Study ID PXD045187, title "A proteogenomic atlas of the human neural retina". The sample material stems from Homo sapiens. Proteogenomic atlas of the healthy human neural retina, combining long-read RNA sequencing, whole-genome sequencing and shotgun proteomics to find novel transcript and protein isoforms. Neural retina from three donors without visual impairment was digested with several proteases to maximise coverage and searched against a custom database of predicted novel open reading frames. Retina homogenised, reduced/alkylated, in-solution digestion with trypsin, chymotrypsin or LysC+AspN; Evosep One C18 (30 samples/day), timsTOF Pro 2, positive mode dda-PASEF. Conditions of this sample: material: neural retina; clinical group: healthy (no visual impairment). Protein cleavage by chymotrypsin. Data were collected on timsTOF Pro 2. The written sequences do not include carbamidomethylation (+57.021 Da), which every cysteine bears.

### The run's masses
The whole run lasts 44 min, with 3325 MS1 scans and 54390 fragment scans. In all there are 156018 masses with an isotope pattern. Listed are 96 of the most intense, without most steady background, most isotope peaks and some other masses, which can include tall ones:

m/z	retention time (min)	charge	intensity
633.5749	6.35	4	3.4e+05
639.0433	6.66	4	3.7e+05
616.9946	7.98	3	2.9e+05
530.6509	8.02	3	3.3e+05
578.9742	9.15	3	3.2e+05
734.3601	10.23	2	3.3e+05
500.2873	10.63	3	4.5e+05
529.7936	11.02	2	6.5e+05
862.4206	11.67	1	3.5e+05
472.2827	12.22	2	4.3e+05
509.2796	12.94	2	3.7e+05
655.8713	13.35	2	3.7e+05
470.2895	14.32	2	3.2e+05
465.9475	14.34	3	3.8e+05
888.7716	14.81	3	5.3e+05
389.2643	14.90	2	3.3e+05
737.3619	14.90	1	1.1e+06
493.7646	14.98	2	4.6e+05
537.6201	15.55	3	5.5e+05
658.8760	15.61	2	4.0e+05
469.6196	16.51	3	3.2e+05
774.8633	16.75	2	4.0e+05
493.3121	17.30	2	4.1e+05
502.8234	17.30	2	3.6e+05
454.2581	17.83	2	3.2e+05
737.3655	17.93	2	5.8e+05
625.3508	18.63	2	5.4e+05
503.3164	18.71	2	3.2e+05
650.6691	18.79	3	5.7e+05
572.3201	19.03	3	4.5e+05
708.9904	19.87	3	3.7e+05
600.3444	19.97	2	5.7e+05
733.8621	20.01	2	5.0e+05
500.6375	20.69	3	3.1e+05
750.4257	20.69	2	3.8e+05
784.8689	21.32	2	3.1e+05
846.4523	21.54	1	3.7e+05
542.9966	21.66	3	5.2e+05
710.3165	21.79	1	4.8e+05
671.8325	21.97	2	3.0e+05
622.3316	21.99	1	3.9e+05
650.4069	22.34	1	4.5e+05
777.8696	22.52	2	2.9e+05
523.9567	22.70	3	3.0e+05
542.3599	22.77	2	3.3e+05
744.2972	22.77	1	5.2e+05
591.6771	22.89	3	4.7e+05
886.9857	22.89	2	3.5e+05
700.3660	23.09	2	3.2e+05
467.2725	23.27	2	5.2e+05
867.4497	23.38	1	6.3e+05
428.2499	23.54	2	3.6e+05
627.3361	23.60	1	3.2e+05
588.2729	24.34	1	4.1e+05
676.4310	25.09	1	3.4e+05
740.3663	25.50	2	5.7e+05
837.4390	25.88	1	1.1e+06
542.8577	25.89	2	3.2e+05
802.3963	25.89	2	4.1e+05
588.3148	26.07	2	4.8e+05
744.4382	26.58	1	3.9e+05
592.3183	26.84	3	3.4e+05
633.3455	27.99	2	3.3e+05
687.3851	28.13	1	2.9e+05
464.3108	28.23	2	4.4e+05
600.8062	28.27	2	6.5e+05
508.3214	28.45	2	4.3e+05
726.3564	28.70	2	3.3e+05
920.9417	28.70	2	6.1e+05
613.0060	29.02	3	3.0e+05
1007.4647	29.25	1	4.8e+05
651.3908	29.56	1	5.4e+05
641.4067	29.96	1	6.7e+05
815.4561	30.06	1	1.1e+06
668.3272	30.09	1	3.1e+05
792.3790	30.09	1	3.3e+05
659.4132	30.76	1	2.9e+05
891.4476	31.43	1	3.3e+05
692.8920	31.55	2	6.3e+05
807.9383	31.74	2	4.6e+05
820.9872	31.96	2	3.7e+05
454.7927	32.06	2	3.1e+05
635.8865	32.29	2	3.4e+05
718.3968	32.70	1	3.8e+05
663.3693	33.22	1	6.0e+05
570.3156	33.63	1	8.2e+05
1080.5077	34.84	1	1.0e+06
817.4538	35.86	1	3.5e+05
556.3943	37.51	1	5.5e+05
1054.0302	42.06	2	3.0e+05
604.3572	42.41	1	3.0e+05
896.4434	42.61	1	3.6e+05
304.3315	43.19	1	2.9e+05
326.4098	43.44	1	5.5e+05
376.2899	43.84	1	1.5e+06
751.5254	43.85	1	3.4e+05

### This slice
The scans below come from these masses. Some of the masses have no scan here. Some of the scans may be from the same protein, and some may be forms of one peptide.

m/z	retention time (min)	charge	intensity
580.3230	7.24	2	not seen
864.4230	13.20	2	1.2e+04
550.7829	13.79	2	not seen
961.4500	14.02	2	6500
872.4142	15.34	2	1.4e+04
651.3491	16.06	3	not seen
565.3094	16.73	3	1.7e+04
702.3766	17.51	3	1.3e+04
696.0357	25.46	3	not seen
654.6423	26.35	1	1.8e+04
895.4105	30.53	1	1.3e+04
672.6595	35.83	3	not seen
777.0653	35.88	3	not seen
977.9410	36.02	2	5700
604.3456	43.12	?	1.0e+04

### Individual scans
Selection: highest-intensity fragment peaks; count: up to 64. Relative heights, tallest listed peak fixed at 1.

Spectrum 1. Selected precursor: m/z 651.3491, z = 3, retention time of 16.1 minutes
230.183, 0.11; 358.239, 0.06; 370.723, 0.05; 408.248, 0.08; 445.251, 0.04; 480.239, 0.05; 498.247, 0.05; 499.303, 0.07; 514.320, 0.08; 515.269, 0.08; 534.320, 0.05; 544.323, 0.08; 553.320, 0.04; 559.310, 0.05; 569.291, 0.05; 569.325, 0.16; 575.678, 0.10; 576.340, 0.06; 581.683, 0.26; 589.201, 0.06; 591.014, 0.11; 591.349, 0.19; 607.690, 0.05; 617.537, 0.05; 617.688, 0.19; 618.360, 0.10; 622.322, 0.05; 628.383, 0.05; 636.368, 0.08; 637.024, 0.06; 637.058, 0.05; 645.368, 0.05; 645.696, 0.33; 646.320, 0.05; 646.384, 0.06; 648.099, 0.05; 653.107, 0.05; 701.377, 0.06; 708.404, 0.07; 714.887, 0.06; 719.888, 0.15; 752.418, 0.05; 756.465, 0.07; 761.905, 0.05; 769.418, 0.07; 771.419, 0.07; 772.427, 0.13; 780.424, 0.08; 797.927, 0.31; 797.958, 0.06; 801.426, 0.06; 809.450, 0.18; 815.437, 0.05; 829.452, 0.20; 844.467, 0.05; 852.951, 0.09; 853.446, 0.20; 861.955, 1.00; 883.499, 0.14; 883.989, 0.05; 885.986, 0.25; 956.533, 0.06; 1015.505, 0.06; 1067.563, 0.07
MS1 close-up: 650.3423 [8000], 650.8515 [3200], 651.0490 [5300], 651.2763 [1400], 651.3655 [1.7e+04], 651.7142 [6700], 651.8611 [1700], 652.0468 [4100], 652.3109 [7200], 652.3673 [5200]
Proposed peptide: TKQGVTEAAEKTKEGVLY - very strong
Source protein: Beta-synuclein (SNCB, Q16143)
Annotated peaks: y6 708.404 | y7 809.450 | y10^2 569.325 | y13^2 719.888 | y14^2 769.418 | y15^2 797.927 | y16^2 861.955 | b8 815.437 | b10 1015.505 | b16^2 829.452 | b17^2 885.986 | y16-18^2 852.951 | y16-17^2 853.446 | b15-17^2 771.419 | precursor-18^3 645.368

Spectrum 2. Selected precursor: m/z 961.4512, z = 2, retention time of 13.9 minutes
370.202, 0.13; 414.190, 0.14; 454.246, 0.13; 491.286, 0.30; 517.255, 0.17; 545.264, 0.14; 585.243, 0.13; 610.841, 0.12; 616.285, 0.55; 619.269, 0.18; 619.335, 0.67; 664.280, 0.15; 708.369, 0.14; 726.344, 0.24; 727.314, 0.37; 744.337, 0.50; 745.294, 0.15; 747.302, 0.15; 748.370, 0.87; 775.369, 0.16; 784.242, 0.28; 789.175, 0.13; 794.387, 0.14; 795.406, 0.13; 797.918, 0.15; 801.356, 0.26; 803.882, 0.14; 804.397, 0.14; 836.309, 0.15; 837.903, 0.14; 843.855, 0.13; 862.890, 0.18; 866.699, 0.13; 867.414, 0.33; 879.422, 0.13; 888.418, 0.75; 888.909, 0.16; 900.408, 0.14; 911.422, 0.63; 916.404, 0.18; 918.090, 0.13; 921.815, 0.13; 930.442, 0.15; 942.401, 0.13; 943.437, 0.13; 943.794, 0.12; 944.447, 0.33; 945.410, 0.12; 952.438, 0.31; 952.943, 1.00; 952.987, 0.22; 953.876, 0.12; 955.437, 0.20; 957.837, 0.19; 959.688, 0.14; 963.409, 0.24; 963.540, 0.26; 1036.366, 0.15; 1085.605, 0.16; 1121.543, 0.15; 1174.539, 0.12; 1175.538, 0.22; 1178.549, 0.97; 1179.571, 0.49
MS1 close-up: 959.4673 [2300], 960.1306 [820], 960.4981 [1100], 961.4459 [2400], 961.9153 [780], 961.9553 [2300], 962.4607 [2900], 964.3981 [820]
Proposed peptide: TSQNNAQGPLYEQRSTQ - very strong
Source protein: Ubiquitin-associated protein 2-like (UBAP2L, Q14157)
Annotated peaks: y5 619.335 | y6 748.370 | y7 911.422 | y9 1121.543 | y10 1178.549 | y15^2 867.414 | b6 616.285 | b7 744.337 | b8 801.356 | b11 1174.539 | b14^2 794.387 | b15^2 837.903 | b16^2 888.418 | b7-18 726.344 | b7-17 727.314 | b16-18^2 879.422 | precursor-18^2 952.438 | precursor-17^2 952.943 | b16^2 13C 888.909 | y10 13C 1179.571

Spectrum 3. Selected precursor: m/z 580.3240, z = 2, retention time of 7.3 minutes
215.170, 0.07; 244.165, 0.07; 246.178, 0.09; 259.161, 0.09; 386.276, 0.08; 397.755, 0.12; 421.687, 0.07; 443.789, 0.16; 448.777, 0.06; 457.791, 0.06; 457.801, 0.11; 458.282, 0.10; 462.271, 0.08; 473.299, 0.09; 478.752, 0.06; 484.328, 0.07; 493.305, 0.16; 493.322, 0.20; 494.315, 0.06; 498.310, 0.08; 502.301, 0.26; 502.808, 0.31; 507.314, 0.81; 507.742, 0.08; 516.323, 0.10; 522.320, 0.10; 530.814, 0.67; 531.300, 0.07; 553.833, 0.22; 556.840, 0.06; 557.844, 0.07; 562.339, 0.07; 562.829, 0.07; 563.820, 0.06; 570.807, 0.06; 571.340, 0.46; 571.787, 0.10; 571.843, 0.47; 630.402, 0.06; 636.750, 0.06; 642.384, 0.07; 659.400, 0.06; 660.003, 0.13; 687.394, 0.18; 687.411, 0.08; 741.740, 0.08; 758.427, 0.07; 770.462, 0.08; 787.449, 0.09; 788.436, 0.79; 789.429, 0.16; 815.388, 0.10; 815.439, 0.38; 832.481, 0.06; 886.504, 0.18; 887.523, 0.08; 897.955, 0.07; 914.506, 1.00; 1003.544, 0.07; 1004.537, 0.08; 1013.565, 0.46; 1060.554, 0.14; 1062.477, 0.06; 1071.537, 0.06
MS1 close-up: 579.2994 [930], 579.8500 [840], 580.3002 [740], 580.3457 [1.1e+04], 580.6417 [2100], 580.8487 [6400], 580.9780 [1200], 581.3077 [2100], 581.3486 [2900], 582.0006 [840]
Proposed peptide: VGSKTREGVVQ - very strong
Source protein: Beta-synuclein (SNCB, Q16143)
Annotated peaks: y6 687.394 | y7 788.436 | y9 1003.544 | y10 1060.554 | b7 758.427 | b8 815.439 | b9 914.506 | b10 1013.565 | a8 787.449 | a9 886.504 | precursor-18^2 571.340 | precursor-18^2 13C 571.843 | y7 13C 789.429 | y9 13C 1004.537

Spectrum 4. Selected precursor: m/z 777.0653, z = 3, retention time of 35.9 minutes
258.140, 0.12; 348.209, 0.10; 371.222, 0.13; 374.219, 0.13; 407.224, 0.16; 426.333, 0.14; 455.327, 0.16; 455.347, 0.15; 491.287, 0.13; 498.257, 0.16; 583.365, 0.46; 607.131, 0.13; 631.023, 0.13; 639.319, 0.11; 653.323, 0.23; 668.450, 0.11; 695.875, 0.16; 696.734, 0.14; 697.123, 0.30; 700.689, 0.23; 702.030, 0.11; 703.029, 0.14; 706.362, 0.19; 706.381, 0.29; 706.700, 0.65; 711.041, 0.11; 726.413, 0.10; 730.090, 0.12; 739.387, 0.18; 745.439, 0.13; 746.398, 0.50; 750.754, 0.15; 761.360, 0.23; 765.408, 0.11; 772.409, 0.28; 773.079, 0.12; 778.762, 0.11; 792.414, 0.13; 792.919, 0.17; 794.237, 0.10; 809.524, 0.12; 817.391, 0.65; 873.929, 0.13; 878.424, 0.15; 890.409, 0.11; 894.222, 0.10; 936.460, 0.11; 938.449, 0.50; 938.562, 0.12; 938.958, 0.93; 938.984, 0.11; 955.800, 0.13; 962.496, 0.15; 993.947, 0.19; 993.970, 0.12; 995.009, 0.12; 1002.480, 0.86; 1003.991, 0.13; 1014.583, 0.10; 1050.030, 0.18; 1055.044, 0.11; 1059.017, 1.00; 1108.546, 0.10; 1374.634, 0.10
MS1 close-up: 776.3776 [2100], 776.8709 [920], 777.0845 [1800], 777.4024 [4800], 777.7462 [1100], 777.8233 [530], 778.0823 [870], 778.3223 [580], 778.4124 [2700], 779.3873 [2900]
Proposed peptide: LVLQEILESEEKGDPNKPSGF - very strong
Source protein: PDZ and LIM domain protein 1 (PDLIM1, O00151)
Annotated peaks: y7 746.398 | y15^2 817.391 | y16^2 873.929 | y17^2 938.449 | y18^2 1002.480 | y19^2 1059.017 | y19^3 706.362 | y20^2 1108.546 | b5 583.365 | b7 809.524 | b8 938.562 | b12^2 706.381 | b14^2 792.414 | y13-17 1374.634 | y18-17^2 993.970 | y19-18^2 1050.030 | b13-17^2 726.413 | b14^2 13C 792.919 | y17^2 13C 938.958

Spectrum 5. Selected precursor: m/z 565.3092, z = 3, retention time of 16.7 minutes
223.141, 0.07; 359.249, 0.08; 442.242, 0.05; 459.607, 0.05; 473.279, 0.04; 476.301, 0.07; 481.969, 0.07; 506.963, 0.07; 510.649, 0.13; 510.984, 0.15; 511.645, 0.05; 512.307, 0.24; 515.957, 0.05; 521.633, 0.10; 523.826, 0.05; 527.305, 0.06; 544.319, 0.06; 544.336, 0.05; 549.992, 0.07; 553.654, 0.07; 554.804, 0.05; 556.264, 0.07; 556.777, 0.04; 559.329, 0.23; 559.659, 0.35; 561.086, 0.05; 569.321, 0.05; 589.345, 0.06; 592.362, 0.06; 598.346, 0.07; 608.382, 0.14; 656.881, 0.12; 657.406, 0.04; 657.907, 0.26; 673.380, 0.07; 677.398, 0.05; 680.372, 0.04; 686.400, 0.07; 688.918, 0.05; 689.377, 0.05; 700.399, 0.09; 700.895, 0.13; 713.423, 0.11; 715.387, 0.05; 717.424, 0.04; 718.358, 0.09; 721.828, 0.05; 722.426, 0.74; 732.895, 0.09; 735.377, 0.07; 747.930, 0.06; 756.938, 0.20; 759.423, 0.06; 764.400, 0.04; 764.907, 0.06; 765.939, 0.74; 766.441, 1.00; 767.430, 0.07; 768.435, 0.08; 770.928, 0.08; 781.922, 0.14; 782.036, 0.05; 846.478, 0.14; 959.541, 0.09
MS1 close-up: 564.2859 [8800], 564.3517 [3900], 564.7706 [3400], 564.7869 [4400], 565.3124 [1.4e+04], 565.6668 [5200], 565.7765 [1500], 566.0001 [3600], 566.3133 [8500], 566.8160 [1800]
Proposed peptide: YSEVKQIEKRDSVL - very strong
Source protein: DnaJ homolog subfamily C member 8 (DNAJC8, O75937)
Annotated peaks: y5 589.345 | y6 717.424 | y7 846.478 | y8 959.541 | y9^2 544.319 | y10^2 608.382 | y11^2 657.907 | y12^2 722.426 | y13^2 765.939 | b6 735.377 | b13^2 781.922 | y6-17 700.399 | y12-18^2 713.423 | y13-18^2 756.938 | b6-17 718.358 | b11-17^2 680.372 | precursor-18^3 559.329 | precursor-17^3 559.659 | y13^2 13C 766.441

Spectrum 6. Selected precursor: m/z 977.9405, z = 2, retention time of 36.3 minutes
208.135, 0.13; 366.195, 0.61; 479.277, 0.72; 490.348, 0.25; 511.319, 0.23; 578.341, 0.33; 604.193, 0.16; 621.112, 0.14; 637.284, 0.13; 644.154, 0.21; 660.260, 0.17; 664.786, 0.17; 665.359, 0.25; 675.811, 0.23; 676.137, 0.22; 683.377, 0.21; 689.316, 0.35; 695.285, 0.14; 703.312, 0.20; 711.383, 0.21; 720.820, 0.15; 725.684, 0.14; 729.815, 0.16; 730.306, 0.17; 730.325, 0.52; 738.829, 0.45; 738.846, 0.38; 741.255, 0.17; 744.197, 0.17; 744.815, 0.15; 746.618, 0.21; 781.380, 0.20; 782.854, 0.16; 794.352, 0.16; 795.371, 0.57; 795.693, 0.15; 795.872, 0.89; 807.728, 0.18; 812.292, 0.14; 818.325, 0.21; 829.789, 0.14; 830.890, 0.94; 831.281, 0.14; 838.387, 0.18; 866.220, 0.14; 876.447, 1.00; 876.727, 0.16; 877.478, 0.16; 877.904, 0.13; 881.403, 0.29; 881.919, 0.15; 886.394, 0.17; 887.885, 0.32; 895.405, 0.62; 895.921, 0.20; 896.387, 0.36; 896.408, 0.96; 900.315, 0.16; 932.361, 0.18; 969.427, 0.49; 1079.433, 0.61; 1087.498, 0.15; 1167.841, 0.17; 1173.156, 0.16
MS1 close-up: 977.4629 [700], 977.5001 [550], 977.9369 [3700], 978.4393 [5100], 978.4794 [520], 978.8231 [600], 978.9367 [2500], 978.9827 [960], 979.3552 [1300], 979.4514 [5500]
Proposed peptide: SNEERSDGGFPNSVIAEF - very strong
Source protein: Soluble lamin-associated protein of 75 kDa (FAM169A, Q9Y6X4)
Annotated peaks: y5 578.341 | y6 665.359 | y8 876.447 | b6 703.312 | b7 818.325 | b9 932.361 | b10 1079.433 | b13^2 689.316 | b14^2 738.829 | b15^2 795.371 | b16^2 830.890 | b17^2 895.405 | b12-17^2 637.284 | b14-18^2 729.815 | b14-17^2 730.306 | b17-18^2 886.394 | precursor-17^2 969.427 | b15^2 13C 795.872 | b17^2 13C 895.921

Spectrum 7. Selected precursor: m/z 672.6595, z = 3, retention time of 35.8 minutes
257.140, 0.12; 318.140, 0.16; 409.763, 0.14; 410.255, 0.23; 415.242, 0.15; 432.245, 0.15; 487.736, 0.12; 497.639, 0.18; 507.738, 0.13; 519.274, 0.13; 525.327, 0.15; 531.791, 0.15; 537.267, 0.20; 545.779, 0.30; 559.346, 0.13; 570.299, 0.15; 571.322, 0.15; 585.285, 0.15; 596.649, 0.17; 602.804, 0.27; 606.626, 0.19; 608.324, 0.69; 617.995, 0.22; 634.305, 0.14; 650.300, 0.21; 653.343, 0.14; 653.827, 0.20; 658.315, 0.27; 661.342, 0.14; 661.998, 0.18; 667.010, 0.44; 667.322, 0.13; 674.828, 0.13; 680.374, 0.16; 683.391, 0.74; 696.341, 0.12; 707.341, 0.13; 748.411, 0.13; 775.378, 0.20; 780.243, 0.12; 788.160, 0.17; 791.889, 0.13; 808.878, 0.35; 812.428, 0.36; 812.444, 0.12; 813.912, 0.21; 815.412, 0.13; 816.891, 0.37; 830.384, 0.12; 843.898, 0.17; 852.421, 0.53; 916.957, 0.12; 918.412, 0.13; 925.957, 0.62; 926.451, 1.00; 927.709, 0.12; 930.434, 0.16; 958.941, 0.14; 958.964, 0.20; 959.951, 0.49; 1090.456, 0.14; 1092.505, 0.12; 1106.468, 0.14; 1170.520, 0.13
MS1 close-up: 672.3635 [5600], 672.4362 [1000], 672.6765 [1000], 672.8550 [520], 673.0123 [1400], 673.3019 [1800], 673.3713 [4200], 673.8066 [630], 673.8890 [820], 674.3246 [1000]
Proposed peptide: VGNLPHDIDENELKEFF - very strong
Source protein: Ras GTPase-activating protein-binding protein 2 (G3BP2, Q9UN86)
Annotated peaks: y4 570.299 | y5 683.391 | y6 812.428 | y7 926.451 | y9 1170.520 | y13^2 816.891 | y15^2 930.434 | y16^2 958.964 | b10^2 545.779 | b11^2 602.804 | b12^2 667.322 | b15^2 852.421 | b16^2 925.957 | y8-18^2 519.274 | b10-17^2 537.267 | b12-18^2 658.315 | b15-17^2 843.898 | b16-18^2 916.957 | precursor-17^3 667.010

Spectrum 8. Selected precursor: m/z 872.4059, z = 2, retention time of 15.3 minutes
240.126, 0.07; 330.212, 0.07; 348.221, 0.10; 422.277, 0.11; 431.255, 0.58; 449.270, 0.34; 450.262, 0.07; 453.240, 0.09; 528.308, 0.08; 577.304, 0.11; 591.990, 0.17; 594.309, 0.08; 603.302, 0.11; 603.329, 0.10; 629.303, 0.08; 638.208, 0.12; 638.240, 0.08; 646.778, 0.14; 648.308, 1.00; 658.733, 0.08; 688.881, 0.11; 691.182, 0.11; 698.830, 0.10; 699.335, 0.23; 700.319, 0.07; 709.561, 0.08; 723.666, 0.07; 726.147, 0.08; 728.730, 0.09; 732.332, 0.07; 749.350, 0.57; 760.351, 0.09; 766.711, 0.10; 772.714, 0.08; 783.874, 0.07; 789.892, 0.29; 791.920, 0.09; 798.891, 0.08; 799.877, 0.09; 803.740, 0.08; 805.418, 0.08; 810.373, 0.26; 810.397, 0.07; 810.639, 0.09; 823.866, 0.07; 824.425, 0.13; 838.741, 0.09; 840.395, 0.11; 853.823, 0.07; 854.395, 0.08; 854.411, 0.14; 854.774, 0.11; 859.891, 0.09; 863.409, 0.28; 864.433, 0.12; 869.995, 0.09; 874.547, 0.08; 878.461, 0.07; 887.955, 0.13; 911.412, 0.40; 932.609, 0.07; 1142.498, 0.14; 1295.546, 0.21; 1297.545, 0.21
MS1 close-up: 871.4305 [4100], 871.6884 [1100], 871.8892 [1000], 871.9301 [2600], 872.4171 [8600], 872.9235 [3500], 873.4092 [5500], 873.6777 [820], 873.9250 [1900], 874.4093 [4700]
Proposed peptide: FVTTPGTETSETQKAM[+15.9949] - very strong
Source protein: Ankyrin-2 (ANK2, Q01484)
Annotated peaks: y5 594.309 | y7 810.373 | y8 911.412 | y12 1295.546 | y12^2 648.308 | y13^2 698.830 | y14^2 749.350 | y15^2 798.891 | b6 603.302 | b15^2 789.892 | b5-18 528.308 | precursor-18^2 863.409

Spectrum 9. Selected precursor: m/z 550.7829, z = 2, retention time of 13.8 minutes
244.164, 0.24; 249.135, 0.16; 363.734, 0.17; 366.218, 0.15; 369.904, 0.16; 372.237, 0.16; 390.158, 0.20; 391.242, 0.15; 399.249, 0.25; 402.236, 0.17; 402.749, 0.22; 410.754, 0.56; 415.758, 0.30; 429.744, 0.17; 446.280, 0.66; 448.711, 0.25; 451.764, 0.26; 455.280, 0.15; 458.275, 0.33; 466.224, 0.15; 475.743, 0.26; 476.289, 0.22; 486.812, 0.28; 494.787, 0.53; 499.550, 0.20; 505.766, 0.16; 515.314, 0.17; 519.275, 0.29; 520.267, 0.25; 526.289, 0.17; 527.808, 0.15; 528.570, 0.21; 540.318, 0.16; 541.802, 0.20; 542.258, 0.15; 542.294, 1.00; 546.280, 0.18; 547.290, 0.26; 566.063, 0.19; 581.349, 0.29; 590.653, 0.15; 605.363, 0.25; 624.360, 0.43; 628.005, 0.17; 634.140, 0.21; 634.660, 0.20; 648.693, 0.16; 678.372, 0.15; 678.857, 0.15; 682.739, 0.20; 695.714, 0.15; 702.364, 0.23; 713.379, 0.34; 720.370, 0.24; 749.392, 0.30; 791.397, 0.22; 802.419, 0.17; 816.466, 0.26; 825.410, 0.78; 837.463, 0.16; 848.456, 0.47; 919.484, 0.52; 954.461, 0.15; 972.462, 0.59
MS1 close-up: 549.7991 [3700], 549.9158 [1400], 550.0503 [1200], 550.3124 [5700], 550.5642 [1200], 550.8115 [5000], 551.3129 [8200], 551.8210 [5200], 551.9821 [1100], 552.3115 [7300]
Proposed peptide: KFEDKTVAY - very strong
Source protein: Protein disulfide-isomerase A3 (PDIA3, P30101)
Annotated peaks: y5 581.349 | y7 825.410 | y8 972.462 | b6 749.392 | b7 848.456 | b8 919.484 | y6-18 678.372 | y8-18 954.461 | precursor-18^2 541.802 | precursor-17^2 542.258

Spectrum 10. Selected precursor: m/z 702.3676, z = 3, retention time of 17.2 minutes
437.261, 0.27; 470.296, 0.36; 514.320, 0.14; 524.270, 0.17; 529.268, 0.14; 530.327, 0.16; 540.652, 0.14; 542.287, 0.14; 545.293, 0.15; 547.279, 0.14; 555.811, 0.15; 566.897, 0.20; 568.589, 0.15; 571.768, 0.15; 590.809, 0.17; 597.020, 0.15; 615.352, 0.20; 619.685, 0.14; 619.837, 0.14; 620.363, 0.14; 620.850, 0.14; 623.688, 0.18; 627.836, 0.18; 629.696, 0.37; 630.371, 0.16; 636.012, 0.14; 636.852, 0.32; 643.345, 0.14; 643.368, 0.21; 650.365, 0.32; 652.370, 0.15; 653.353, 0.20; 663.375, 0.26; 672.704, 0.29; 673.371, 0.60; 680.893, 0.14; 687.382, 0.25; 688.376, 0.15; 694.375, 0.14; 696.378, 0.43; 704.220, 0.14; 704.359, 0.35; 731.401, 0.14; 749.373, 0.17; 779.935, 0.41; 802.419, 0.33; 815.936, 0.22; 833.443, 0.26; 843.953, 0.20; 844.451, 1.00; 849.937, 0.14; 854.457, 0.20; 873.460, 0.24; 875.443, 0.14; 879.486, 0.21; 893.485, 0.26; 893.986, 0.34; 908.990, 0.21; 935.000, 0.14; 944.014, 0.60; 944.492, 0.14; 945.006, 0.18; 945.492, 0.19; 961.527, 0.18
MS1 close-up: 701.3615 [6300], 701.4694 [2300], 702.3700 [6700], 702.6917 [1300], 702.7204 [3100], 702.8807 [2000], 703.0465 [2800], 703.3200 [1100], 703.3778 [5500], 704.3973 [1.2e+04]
Proposed peptide: SMAKEGVVAAAEKTKQGVTEA - very strong
Source protein: Beta-synuclein (SNCB, Q16143)
Annotated peaks: y8 833.443 | y9 961.527 | y16^2 779.935 | y17^2 844.451 | y20^3 673.371 | b8 802.419 | b9 873.460 | b10 944.492 | b13^2 636.852 | b17^2 843.953 | b18^2 893.485 | b19^2 944.014 | y13-18^2 643.345 | b13-18^2 627.836 | b19-18^2 935.000 | precursor-18^3 696.378 | b18^2 13C 893.986

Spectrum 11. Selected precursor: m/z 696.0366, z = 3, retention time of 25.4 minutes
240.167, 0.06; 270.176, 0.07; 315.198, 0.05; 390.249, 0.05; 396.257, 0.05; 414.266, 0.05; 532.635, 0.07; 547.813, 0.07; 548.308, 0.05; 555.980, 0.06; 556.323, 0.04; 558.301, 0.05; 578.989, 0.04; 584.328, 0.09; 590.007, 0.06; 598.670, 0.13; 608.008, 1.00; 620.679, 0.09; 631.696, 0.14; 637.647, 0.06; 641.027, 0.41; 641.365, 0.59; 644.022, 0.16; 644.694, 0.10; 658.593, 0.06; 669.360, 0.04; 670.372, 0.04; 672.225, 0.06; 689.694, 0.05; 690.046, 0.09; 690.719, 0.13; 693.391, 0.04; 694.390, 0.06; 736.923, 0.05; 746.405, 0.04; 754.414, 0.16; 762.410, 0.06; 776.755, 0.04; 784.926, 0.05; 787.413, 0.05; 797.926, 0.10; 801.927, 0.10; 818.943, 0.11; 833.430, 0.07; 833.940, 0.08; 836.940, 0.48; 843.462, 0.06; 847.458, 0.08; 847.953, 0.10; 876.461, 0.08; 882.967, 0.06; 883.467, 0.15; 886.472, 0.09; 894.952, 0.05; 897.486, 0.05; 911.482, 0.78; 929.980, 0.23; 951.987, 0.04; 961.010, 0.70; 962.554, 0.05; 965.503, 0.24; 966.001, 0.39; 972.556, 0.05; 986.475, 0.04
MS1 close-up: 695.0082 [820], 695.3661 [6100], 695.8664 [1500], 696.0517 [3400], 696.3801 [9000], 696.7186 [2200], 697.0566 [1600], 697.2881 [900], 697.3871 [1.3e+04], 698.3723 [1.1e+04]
Proposed peptide: GVASVAEKTKEQASHLGGAVF - very strong
Source protein: Beta-synuclein (SNCB, Q16143)
Annotated peaks: y8 787.413 | y14^2 736.923 | y16^2 836.940 | y17^2 886.472 | y18^2 929.980 | y19^2 965.503 | b9 843.462 | b15^2 762.410 | b16^2 818.943 | b17^2 847.458 | b19^2 911.482 | b20^2 961.010 | b13-18^2 641.365 | b20-18^2 951.987 | precursor-18^3 690.046 | b17^2 13C 847.953 | y19^2 13C 966.001

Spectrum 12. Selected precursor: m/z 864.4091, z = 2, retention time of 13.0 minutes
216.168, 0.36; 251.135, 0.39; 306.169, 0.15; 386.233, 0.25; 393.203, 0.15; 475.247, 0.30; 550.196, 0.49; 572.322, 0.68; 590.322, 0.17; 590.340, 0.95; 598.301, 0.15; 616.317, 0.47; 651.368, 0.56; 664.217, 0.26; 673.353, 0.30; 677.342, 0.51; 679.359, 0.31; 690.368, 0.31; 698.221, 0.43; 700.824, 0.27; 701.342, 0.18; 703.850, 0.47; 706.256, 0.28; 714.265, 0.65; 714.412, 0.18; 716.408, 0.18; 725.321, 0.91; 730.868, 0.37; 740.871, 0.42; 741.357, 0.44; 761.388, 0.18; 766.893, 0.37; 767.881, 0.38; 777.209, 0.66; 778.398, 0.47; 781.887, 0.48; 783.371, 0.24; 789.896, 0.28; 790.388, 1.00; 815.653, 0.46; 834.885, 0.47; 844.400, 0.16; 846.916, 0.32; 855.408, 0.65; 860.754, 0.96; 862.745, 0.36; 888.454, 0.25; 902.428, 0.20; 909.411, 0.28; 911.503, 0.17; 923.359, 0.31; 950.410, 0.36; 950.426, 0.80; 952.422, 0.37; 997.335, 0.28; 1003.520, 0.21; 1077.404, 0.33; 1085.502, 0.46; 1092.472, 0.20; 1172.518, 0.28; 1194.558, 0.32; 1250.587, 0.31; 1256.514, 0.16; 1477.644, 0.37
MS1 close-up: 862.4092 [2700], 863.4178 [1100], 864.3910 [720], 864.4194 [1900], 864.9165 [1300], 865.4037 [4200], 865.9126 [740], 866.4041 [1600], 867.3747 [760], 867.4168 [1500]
Proposed peptide: STSKSVSTPQSTGSAATM - strong
Source protein: Synergin gamma (SYNRG, Q9UMZ2)
Annotated peaks: y8 725.321 | y10 950.426 | b6 590.322 | b7 677.342 | b8 778.398 | b10 1003.520 | b15^2 703.850 | b17^2 789.896 | b6-18 572.322 | b8-17 761.388 | b16-17^2 730.868 | precursor-18^2 855.408

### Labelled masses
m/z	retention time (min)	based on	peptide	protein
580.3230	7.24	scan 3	VGSKTREGVVQ	SNCB
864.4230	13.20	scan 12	STSKSVSTPQSTGSAATM	SYNRG
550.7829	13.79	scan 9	KFEDKTVAY	PDIA3
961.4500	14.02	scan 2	TSQNNAQGPLYEQRSTQ	UBAP2L
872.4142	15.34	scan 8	FVTTPGTETSETQKAM[+15.9949]	ANK2
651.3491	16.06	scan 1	TKQGVTEAAEKTKEGVLY	SNCB
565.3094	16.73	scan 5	YSEVKQIEKRDSVL	DNAJC8
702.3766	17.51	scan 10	SMAKEGVVAAAEKTKQGVTEA	SNCB
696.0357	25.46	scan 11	GVASVAEKTKEQASHLGGAVF	SNCB
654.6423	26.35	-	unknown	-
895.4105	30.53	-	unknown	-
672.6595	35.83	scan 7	VGNLPHDIDENELKEFF	G3BP2
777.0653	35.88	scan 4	LVLQEILESEEKGDPNKPSGF	PDLIM1
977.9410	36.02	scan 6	SNEERSDGGFPNSVIAEF	FAM169A
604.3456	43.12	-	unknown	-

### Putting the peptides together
- Scans 1, 3, 10 and 11: 4 peptides of Beta-synuclein (SNCB, Q16143). These scans cover residues 9-71 of its 134 residues.